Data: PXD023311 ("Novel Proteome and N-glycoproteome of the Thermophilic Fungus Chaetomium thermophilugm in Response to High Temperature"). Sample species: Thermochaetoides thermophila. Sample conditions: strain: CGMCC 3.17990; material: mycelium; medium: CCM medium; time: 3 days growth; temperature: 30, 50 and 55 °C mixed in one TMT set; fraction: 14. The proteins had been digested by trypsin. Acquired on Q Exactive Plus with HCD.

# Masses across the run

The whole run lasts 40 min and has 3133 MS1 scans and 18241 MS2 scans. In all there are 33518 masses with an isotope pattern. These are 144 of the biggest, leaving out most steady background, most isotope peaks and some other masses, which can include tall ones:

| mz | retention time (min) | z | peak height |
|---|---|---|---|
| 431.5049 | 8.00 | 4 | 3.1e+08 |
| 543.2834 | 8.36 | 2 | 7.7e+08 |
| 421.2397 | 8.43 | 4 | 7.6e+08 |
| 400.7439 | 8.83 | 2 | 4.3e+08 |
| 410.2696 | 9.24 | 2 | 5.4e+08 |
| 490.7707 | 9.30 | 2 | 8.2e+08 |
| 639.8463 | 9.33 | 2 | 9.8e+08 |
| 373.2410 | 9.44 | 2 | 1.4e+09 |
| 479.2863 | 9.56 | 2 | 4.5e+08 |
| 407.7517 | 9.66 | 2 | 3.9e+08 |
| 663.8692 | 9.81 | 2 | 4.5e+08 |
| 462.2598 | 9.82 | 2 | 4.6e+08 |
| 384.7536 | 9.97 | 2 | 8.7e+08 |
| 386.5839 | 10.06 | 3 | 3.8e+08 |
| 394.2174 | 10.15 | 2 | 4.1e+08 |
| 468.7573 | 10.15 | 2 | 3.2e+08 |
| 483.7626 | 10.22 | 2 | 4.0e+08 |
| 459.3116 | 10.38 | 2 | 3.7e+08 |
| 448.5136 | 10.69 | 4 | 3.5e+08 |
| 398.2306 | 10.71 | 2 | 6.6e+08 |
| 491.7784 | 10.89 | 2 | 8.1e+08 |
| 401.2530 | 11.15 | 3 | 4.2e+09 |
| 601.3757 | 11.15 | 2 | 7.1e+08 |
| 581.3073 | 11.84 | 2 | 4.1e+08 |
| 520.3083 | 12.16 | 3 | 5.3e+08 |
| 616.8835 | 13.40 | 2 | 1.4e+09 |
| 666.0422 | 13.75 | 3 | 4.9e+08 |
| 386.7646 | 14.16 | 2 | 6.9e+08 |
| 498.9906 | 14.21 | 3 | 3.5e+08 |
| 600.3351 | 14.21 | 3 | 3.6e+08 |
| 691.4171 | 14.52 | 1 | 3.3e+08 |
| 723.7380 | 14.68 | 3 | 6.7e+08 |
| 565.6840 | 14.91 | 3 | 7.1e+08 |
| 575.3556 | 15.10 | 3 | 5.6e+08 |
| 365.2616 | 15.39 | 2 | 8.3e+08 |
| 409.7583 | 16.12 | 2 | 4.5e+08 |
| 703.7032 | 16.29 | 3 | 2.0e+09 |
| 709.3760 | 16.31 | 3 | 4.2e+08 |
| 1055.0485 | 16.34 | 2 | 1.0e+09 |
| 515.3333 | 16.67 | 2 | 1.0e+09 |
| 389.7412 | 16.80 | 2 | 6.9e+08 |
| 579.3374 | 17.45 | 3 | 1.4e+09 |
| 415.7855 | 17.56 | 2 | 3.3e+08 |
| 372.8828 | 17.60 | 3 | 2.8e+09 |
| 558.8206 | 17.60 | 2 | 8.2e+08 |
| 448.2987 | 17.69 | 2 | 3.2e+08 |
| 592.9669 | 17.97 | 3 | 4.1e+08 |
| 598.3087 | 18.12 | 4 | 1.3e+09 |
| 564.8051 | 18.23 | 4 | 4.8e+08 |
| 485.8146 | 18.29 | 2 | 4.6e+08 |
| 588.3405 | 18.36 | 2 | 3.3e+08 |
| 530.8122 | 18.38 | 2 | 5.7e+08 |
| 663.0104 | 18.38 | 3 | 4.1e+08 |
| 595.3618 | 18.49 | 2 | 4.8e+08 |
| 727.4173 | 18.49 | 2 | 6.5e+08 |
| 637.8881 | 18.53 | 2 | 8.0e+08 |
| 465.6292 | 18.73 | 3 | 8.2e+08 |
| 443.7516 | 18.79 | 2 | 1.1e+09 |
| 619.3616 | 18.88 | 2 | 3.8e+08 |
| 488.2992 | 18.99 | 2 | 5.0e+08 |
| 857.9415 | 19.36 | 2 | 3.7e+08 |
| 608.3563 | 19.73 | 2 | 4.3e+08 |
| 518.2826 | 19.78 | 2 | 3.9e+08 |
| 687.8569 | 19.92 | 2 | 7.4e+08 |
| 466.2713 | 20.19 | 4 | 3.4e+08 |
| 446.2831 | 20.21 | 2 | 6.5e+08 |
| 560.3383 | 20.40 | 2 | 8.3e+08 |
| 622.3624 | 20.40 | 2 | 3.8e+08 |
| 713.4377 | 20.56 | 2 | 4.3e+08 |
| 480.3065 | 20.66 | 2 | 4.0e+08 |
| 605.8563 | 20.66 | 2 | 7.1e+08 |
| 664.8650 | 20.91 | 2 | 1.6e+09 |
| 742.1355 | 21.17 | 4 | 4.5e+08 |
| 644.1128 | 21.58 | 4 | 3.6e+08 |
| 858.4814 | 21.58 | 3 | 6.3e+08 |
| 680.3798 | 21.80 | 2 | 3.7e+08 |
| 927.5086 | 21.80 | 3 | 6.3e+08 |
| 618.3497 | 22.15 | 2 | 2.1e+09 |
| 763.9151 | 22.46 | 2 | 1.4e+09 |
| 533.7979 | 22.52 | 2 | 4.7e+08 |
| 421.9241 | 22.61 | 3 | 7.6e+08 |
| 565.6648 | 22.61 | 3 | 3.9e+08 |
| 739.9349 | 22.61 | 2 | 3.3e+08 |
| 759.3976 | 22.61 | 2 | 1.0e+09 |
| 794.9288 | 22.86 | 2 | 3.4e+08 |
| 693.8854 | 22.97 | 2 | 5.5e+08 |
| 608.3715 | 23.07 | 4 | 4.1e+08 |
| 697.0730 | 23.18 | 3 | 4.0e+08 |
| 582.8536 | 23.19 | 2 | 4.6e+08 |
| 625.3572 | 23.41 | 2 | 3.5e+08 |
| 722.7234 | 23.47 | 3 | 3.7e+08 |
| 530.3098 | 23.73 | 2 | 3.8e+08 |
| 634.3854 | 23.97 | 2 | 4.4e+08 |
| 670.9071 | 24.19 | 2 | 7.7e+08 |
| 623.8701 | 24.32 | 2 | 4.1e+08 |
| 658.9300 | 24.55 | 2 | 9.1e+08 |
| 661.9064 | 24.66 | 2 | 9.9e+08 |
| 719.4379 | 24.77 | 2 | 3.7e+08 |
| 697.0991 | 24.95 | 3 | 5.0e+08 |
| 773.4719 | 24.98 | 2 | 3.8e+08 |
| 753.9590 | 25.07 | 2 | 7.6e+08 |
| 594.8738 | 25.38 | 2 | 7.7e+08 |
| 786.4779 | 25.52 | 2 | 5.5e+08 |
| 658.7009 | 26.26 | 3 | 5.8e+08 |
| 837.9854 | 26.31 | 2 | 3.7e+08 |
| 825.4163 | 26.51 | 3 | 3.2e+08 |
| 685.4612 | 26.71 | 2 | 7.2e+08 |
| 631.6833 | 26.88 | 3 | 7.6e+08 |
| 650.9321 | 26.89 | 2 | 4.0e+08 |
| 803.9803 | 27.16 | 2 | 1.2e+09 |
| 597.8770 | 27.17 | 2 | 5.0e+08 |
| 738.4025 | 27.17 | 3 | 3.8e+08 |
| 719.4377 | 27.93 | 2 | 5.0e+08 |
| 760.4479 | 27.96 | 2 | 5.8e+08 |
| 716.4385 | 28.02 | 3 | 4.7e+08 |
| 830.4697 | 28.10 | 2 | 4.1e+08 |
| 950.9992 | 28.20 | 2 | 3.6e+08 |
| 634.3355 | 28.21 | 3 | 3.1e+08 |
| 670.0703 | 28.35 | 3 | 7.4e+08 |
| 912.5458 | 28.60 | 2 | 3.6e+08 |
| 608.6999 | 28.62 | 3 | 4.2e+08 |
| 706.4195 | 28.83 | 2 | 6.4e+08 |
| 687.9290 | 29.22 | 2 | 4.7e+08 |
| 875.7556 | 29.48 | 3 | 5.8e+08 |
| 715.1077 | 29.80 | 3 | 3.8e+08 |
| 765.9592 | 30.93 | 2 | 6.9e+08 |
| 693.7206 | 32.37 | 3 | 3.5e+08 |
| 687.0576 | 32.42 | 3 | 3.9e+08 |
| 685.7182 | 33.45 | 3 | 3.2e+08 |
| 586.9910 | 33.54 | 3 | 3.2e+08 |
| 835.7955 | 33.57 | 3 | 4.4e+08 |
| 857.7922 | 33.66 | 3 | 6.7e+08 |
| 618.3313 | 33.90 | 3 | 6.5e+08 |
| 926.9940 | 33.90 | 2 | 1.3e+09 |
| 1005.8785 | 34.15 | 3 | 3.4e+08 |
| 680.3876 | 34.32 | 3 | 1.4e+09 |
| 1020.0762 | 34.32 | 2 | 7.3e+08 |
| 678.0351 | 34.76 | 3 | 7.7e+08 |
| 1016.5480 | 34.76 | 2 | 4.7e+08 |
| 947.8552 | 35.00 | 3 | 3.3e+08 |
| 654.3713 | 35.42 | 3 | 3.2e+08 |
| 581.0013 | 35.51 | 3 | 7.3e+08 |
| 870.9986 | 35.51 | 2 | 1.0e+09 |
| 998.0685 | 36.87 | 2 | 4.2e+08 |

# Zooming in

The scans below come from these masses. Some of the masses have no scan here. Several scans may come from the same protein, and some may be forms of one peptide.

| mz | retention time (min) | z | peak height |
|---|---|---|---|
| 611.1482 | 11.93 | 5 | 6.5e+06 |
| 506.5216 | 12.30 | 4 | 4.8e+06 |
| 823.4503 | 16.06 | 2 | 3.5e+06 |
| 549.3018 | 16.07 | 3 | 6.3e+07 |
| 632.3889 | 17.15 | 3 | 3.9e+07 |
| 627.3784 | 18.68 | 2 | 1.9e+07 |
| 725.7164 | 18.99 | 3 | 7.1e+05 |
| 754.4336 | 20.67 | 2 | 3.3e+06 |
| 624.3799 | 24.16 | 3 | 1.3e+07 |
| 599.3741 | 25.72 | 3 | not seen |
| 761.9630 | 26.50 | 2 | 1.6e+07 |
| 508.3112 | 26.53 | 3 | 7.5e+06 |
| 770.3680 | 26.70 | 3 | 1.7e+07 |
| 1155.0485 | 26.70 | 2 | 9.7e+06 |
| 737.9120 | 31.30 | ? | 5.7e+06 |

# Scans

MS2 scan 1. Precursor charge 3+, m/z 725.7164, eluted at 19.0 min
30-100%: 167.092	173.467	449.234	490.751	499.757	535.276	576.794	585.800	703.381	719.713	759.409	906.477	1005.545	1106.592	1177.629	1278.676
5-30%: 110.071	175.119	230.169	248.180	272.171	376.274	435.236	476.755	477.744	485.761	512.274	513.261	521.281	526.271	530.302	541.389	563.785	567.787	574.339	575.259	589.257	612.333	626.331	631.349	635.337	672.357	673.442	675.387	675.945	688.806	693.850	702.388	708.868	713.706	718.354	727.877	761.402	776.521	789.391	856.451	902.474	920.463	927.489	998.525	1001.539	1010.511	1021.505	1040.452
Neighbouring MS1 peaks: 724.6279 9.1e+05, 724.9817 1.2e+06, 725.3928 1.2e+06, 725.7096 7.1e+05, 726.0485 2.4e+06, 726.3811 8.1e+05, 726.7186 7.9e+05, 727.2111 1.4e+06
Explained peaks: 175.12 y1+ +R, 530.30 y5+, 631.35 y6+ +T, 702.39 y7+ +A, 759.41 y8+ +G, 906.48 y9+ +F, 1005.55 y10+ +V, 1106.59 y11+ +T, 1177.63 y12+ +A, 1278.68 y13+ +T, 574.34 b4+, 703.38 b5+ +E, 449.23 b6++ +H(+57.02), 499.76 b7++ +T, 535.28 b8++ +A, 585.80 b9++ +T, 635.34 b10++ +V, 708.87 b11++ +F, 727.88 y14-H2O++, 490.75 b7-H2O++, 526.27 b8-H2O++, 576.79 b9-H2O++, 626.33 b10-H2O++, 675.39 a5+, 719.71 parent-H2O+++, 110.07 imm(H), 230.17 intact tag
Likeliest peptide: (+229.16)-SSLGEH(+57.02)TATVFGATGQLGR
How sure: 90%

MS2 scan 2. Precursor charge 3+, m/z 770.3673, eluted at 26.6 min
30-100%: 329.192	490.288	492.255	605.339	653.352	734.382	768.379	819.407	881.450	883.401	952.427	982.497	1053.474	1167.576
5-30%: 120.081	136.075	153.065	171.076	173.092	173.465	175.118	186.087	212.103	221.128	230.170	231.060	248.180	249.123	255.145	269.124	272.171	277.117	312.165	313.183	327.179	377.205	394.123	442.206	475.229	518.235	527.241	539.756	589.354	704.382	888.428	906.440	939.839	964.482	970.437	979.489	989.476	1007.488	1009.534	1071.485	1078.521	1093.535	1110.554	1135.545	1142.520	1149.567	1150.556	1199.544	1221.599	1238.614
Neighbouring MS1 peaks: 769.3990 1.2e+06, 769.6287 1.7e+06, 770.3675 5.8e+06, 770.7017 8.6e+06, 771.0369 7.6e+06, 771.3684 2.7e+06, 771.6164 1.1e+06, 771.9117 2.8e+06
Explained peaks: 175.12 y1+ +R, 272.17 y2+ +P, 329.19 y3+ +G, 492.26 y4+ +Y, 605.34 y5+ +L, 734.38 y6+ +E, 881.45 y7+ +F, 982.50 y8+ +T, 1110.55 y9+ +Q, 1167.58 y10+ +G, 1238.61 y11+ +A, 377.21 b1+ +(+229.16)-M(+15.99), 490.29 b2+ +L, 653.35 b3+ +Y, 768.38 b4+ +D, 883.40 b5+ +D, 970.44 b6+ +S, 1071.49 b7+ +T, 1142.52 b8+ +A, 1199.54 b9+ +G, 255.15 y2-NH3+, 312.17 y3-NH3+, 475.23 y4-NH3+, 964.48 y8-H2O+, 1093.54 y9-NH3+, 1149.57 y10-H2O+, 1150.56 y10-NH3+, 589.35 b3-CH4SO+, 704.38 b4-CH4SO+, 819.41 b5-CH4SO+, 906.44 b6-CH4SO+, 952.43 b6-H2O+, 1007.49 b7-CH4SO+, 1053.47 b7-H2O+, 1078.52 b8-CH4SO+, 1135.55 b9-CH4SO+, 173.09 TA internal, 186.09 GQ internal, 221.13 TF-CO internal, 231.06 DD internal, 249.12 TF internal, 277.12 FE internal, 394.12 YDD internal, 120.08 imm(F), 136.08 imm(Y), 230.17 intact tag
Likeliest peptide: (+229.16)-M(+15.99)LYDDSTAGQTFELYGPR
How sure: 99%

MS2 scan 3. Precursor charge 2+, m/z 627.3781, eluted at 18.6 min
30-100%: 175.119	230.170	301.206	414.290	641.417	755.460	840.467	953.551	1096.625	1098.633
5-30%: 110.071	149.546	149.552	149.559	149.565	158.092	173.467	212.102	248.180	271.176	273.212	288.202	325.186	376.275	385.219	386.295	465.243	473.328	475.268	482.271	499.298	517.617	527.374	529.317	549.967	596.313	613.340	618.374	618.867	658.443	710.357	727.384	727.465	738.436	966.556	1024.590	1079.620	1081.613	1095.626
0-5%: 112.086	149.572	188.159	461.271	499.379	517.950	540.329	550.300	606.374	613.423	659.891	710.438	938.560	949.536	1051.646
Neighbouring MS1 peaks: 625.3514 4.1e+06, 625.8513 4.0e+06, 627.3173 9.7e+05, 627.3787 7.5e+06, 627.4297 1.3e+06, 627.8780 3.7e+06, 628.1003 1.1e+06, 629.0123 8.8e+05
Explained peaks: 175.12 y1+ +R, 288.20 y2+ +L, 499.30 y4+ +PN, 613.34 y5+ +N, 727.38 y6+ +N, 840.47 y7+ +L, 953.55 y8+ +L, 301.21 b1+ +(+229.16)-A, 414.29 b2+ +L, 527.37 b3+ +L, 641.42 b4+ +N, 755.46 b5+ +N, 966.56 b7+ +PN, 158.09 y1-NH3+, 271.18 y2-NH3+, 385.22 y3-NH3+, 482.27 y4-NH3+, 596.31 y5-NH3+, 710.36 y6-NH3+, 738.44 b5-NH3+, 949.54 b7-NH3+, 273.21 a1+, 386.30 a2+, 499.38 a3+, 613.42 a4+, 727.47 a5+, 938.56 a7+, 618.37 parent-H2O++, 618.87 parent-NH3++, 212.10 NP internal, 325.19 PNL internal, 112.09 imm(R-NH3), 230.17 intact tag
Likeliest peptide: (+229.16)-ALLNNPNLR
How sure: 99%

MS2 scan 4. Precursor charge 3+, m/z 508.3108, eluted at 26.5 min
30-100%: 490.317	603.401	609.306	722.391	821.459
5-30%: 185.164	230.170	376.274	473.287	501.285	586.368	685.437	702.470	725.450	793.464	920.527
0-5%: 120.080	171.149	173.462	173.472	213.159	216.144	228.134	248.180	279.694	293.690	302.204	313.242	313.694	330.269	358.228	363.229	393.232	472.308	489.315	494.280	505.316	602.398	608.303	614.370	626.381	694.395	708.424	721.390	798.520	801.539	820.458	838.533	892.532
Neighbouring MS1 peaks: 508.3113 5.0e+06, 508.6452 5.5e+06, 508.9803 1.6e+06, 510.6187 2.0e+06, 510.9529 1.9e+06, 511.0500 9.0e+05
Explained peaks: 376.27 y1+ +K(+229.16), 490.32 y2+ +N, 603.40 y3+ +L, 302.20 y3++, 702.47 y4+ +V, 801.54 y5+ +V, 393.23 b1+ +(+229.16)-Y, 494.28 b2+ +T, 609.31 b3+ +D, 722.39 b4+ +L, 821.46 b5+ +V, 920.53 b6+ +V, 472.31 y2-H2O+, 473.29 y2-NH3+, 293.69 y3-NH3++, 685.44 y4-NH3+, 694.40 a4+, 793.46 a5+, 892.53 a6+, 185.16 LV-CO internal, 213.16 LV internal, 228.13 LN internal, 230.17 intact tag
Likeliest peptide: (+229.16)-YTDLVVLNK(+229.16)
How sure: 99%

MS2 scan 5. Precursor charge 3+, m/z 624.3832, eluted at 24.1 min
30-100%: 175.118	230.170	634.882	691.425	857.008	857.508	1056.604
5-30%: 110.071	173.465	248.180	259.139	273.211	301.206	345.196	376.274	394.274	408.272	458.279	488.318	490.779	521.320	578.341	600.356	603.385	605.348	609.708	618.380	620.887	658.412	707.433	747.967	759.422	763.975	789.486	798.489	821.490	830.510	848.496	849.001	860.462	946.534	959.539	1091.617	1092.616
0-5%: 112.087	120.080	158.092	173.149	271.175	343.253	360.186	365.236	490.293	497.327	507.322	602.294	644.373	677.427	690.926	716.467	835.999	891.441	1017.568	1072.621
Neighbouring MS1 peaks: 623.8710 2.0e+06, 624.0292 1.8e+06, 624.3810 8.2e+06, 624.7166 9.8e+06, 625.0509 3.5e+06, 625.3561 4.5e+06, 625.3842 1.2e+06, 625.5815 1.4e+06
Explained peaks: 175.12 y1+ +R, 490.29 y4+ +LTT, 603.39 y5+ +L, 716.47 y6+ +L, 830.51 y7+ +N, 959.54 y8+ +E, 1056.60 y9+ +P, 707.43 y10++ +K(+229.16), 763.98 y11++ +L, 345.20 b1+ +(+229.16)-D, 458.28 b2+ +L, 408.27 b3++ +K(+229.16), 521.32 b5++ +PE, 578.34 b6++ +N, 634.88 b7++ +L, 691.43 b8++ +L, 747.97 b9++ +L, 798.49 b10++ +T, 158.09 y1-NH3+, 259.14 y2-NH3+, 360.19 y3-NH3+, 789.49 b10-H2O++, 618.38 parent-H2O+++, 112.09 imm(R-NH3), 230.17 intact tag
Likeliest peptide: (+229.16)-DLK(+229.16)PENLLLTTR
How sure: 99%
Probably mixed in: (+229.16)-APVFDTVIR, 2+, precursor 623.87. Ions: 488.32 y4+, 497.33 b3+, 759.42 b5+, 946.53 y8+, 1072.62 b8+

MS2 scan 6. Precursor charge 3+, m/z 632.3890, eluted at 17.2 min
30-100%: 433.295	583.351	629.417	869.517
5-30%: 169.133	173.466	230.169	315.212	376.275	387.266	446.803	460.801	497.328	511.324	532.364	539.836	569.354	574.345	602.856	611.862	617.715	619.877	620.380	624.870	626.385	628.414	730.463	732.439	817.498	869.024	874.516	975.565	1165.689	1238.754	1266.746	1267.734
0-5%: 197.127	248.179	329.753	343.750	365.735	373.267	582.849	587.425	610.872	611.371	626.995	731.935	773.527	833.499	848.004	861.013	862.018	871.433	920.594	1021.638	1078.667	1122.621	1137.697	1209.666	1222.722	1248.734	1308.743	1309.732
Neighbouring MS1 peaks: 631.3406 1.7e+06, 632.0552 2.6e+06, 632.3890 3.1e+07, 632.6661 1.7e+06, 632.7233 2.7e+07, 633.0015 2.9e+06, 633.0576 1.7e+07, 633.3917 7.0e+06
Explained peaks: 376.28 y1+ +K(+229.16), 433.30 y2+ +G, 532.36 y3+ +V, 629.42 y4+ +P, 315.21 y4++, 730.46 y5+ +T, 365.74 y5++, 817.50 y6+ +S, 874.52 y7+ +G, 975.57 y8+ +T, 1209.67 y10+ +SF, 1308.74 y11+ +V, 587.43 b1+ +(+229.16)-K(+229.16), 343.75 b2++ +V, 773.53 b3+ +S, 387.27 b3++, 920.59 b4+ +F, 460.80 b4++, 1021.64 b5+ +T, 511.32 b5++, 1078.67 b6+ +G, 539.84 b6++, 1165.69 b7+ +S, 583.35 b7++, 1266.75 b8+ +T, 731.94 b10++ +PV, 574.35 b7-H2O++, 1248.73 b8-H2O+, 624.87 b8-H2O++, 1137.70 a7+, 1238.75 a8+, 626.39 parent-H2O+++, 169.13 PV-CO internal, 197.13 PV internal, 230.17 intact tag, 732.44 b10++ iso1
Likeliest peptide: (+229.16)-K(+229.16)VSFTGSTPVGK(+229.16)
How sure: 99%

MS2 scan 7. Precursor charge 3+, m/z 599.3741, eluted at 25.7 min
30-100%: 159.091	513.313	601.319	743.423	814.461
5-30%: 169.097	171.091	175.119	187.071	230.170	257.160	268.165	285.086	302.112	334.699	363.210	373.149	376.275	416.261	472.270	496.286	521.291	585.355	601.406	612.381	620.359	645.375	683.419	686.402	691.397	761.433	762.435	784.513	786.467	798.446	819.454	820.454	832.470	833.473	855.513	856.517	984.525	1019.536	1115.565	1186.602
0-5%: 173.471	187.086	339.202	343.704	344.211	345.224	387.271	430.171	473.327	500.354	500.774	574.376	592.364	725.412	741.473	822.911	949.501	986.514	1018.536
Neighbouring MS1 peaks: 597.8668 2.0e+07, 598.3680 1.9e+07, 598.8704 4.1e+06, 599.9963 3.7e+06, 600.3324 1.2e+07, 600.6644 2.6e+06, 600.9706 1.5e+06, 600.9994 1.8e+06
Explained peaks: no ion series assigned
Likeliest peptide: no peptide assigned

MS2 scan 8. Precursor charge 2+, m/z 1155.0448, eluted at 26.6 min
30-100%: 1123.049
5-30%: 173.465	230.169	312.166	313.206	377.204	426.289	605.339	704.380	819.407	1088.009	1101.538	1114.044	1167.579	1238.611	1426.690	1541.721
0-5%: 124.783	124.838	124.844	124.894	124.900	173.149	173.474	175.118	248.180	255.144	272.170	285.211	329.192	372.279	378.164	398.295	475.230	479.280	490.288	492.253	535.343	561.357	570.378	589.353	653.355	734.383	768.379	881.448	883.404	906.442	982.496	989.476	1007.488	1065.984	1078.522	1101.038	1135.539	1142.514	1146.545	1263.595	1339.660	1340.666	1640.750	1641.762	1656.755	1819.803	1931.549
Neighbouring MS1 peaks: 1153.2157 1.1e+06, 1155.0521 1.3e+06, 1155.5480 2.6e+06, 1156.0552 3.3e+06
Same neutral mass as scan 2, in a different charge state and at about the same time. The peaks in common include that scan's y3+, y4+, y5+, y6+, y7+, y8+, y10+ and y11+.
Explained peaks: 175.12 y1+ +R, 272.17 y2+ +P, 329.19 y3+ +G, 492.25 y4+ +Y, 605.34 y5+ +L, 734.38 y6+ +E, 881.45 y7+ +F, 982.50 y8+ +T, 1167.58 y10+ +GQ, 1238.61 y11+ +A, 1339.66 y12+ +T, 1426.69 y13+ +S, 1541.72 y14+ +D, 1656.76 y15+ +D, 1819.80 y16+ +Y, 377.20 b1+ +(+229.16)-M(+15.99), 490.29 b2+ +L, 653.36 b3+ +Y, 768.38 b4+ +D, 883.40 b5+ +D, 1142.51 b8+ +STA, 255.14 y2-NH3+, 312.17 y3-NH3+, 475.23 y4-NH3+, 426.29 b2-CH4SO+, 589.35 b3-CH4SO+, 704.38 b4-CH4SO+, 819.41 b5-CH4SO+, 906.44 b6-CH4SO+, 1007.49 b7-CH4SO+, 1078.52 b8-CH4SO+, 1135.54 b9-CH4SO+, 1263.60 b10-CH4SO+, 1640.75 b13-CH4SO+, 1123.05 parent-CH4SO++, 378.16 TFE internal, 230.17 intact tag, 1340.67 y12+ iso1, 1641.76 b13-CH4SO+ iso1
Likeliest peptide: (+229.16)-M(+15.99)LYDDSTAGQTFELYGPR
How sure: 99%

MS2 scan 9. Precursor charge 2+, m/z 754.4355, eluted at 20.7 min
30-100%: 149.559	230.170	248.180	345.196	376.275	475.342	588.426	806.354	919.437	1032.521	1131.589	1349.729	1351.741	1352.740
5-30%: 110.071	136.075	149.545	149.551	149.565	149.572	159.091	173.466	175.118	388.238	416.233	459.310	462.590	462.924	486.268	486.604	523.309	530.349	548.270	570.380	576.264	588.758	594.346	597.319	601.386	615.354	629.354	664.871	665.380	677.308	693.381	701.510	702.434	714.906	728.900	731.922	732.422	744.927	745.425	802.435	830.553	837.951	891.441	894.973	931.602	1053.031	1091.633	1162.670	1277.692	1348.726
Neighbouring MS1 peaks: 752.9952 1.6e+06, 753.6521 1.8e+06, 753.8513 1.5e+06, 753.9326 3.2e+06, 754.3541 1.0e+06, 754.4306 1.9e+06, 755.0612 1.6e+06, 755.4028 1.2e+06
Explained peaks: 376.28 y1+ +K(+229.16), 475.34 y2+ +V, 588.43 y3+ +I, 701.51 y4+ +L, 830.55 y5+ +E, 931.60 y6+ +T, 1091.63 y7+ +C(+57.02), 1162.67 y8+ +A, 345.20 b1+ +(+229.16)-D, 416.23 b2+ +A, 576.26 b3+ +C(+57.02), 677.31 b4+ +T, 806.35 b5+ +E, 919.44 b6+ +L, 1032.52 b7+ +I, 1131.59 b8+ +V, 388.24 a2+, 548.27 a3+, 891.44 a6+, 744.93 parent-H2O++, 745.43 parent-NH3++, 230.17 intact tag
Likeliest peptide: (+229.16)-DAC(+57.02)TELIVK(+229.16) selected as M+1
How sure: 99%

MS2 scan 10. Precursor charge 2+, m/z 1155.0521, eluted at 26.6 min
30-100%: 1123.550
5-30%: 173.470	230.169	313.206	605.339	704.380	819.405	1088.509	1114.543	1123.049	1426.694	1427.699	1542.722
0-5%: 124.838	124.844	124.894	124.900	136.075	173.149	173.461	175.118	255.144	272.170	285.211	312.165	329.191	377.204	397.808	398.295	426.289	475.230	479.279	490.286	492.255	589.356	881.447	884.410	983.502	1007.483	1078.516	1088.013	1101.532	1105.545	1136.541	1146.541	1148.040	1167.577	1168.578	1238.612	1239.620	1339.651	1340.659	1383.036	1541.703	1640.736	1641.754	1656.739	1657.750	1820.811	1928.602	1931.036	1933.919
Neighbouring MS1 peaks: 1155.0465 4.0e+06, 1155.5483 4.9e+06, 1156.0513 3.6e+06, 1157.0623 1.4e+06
Same neutral mass as scan 2, in a different charge state and at about the same time. Recurring here: scan 2's y1+, y2+, y3+, y4+, y5+, y7+, y10+ and y11+.
Explained peaks: 175.12 y1+ +R, 272.17 y2+ +P, 329.19 y3+ +G, 492.26 y4+ +Y, 605.34 y5+ +L, 881.45 y7+ +FE, 1167.58 y10+ +GQT, 1238.61 y11+ +A, 1339.65 y12+ +T, 1426.69 y13+ +S, 1541.70 y14+ +D, 1656.74 y15+ +D, 377.20 b1+ +(+229.16)-M(+15.99), 490.29 b2+ +L, 255.14 y2-NH3+, 312.17 y3-NH3+, 475.23 y4-NH3+, 426.29 b2-CH4SO+, 589.36 b3-CH4SO+, 704.38 b4-CH4SO+, 819.41 b5-CH4SO+, 1007.48 b7-CH4SO+, 1078.52 b8-CH4SO+, 1123.05 parent-CH4SO++, 1146.54 parent-NH3++, 136.08 imm(Y), 230.17 intact tag, 1427.70 y13+ iso1, 1657.75 y15+ iso1
Likeliest peptide: (+229.16)-M(+15.99)LYDDSTAGQTFELYGPR
How sure: 99%

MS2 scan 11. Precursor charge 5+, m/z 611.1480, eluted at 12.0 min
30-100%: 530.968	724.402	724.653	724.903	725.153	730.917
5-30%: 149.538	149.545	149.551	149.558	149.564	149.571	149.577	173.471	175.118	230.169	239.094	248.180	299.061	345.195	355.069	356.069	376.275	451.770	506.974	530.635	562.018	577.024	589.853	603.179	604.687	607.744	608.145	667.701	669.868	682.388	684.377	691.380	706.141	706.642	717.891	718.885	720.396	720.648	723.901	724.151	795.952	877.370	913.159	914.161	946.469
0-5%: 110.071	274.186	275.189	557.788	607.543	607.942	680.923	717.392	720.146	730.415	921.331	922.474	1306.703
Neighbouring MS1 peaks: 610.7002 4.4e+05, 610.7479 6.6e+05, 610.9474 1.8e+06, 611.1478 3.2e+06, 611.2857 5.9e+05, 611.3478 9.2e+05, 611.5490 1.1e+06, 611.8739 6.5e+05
Explained peaks: no ion series assigned
Likeliest peptide: unknown

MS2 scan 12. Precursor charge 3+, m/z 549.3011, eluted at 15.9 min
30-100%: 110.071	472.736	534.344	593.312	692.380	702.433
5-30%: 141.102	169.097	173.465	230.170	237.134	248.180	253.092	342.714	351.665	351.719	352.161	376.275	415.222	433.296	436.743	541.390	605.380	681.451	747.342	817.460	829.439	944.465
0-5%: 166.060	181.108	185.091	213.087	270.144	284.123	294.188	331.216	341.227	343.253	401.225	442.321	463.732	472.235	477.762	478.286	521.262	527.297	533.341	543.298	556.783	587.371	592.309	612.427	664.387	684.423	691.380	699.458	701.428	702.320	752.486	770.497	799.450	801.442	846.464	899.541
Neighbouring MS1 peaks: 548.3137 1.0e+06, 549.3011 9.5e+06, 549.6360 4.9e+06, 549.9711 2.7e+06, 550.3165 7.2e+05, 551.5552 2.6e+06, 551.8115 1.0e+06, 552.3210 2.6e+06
Explained peaks: 376.28 y1+ +K(+229.16), 433.30 y2+ +G, 534.34 y3+ +T, 605.38 y4+ +A, 702.43 y5+ +P, 351.72 y5++, 817.46 y6+ +D, 477.76 y7++ +H, 527.30 y8++ +V, 331.22 b1+ +(+229.16)-T, 478.29 b2+ +F, 593.31 b3+ +D, 692.38 b4+ +V, 829.44 b5+ +H, 415.22 b5++, 944.47 b6+ +D, 472.74 b6++, 521.26 b7++ +P, 556.78 b8++ +A, 587.37 y4-H2O+, 294.19 y4-H2O++, 684.42 y5-H2O+, 342.71 y5-H2O++, 799.45 y6-H2O+, 463.73 b6-H2O++, 664.39 a4+, 801.44 a5+, 543.30 parent-H2O+++, 141.10 PA-CO internal, 169.10 PA internal, 185.09 DP-CO internal, 213.09 DP internal, 237.13 VH internal, 253.09 HD internal, 270.14 PAT internal, 284.12 DPA internal, 352.16 DVH internal, 110.07 imm(H), 230.17 intact tag
Likeliest peptide: (+229.16)-TFDVHDPATGK(+229.16)
How sure: 99%

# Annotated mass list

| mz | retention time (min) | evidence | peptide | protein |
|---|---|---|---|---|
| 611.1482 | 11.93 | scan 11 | unlabelled | - |
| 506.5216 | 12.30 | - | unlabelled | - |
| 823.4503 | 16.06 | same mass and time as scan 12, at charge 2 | (+229.16)-TFDVHDPATGK(+229.16) | Succinate-semialdehyde dehydrogenase (G0SHV5) |
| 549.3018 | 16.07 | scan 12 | (+229.16)-TFDVHDPATGK(+229.16) | Succinate-semialdehyde dehydrogenase (G0SHV5) |
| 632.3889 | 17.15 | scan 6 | (+229.16)-K(+229.16)VSFTGSTPVGK(+229.16) | Succinate-semialdehyde dehydrogenase (G0SHV5) |
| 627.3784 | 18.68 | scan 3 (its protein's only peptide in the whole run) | (+229.16)-ALLNNPNLR | glucan endo-1,3-beta-D-glucosidase (G0RZS2) (rests on one peptide) |
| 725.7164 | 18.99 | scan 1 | (+229.16)-SSLGEH(+57.02)TATVFGATGQLGR | NADH dehydrogenase (Ubiquinone)-like protein (G0SB35) |
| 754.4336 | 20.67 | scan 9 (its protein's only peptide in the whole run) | (+229.16)-DAC(+57.02)TELIVK(+229.16) selected as M+1 | Nitrate reductase [NADPH] (G0S2S8) (rests on one peptide) |
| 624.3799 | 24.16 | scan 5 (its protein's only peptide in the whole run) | (+229.16)-DLK(+229.16)PENLLLTTR | non-specific serine/threonine protein kinase (G0S4Q9) (rests on one peptide) |
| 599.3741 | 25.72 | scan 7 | unlabelled | - |
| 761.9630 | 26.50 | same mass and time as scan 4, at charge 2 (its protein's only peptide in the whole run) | (+229.16)-YTDLVVLNK(+229.16) | Putative cytoplasm protein (G0SFB0) (rests on one peptide) |
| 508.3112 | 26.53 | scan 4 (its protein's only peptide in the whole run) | (+229.16)-YTDLVVLNK(+229.16) | Putative cytoplasm protein (G0SFB0) (rests on one peptide) |
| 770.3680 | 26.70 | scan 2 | (+229.16)-M(+15.99)LYDDSTAGQTFELYGPR | NADH dehydrogenase (Ubiquinone)-like protein (G0SB35) |
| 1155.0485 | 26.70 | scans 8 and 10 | (+229.16)-M(+15.99)LYDDSTAGQTFELYGPR | NADH dehydrogenase (Ubiquinone)-like protein (G0SB35) |
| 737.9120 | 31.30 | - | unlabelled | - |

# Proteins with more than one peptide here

- Scans 1, 2, 8 and 10: 2 peptides of NADH dehydrogenase (Ubiquinone)-like protein (CTHT_0048740, G0SB35, Chaetomium thermophilum). These scans cover residues 46-64 and 234-251 of its 368 residues.
- Scans 6 and 12: 2 peptides of Succinate-semialdehyde dehydrogenase (CTHT_0073510, G0SHV5, Chaetomium thermophilum). These scans cover residues 31-41 and 234-245 of its 495 residues.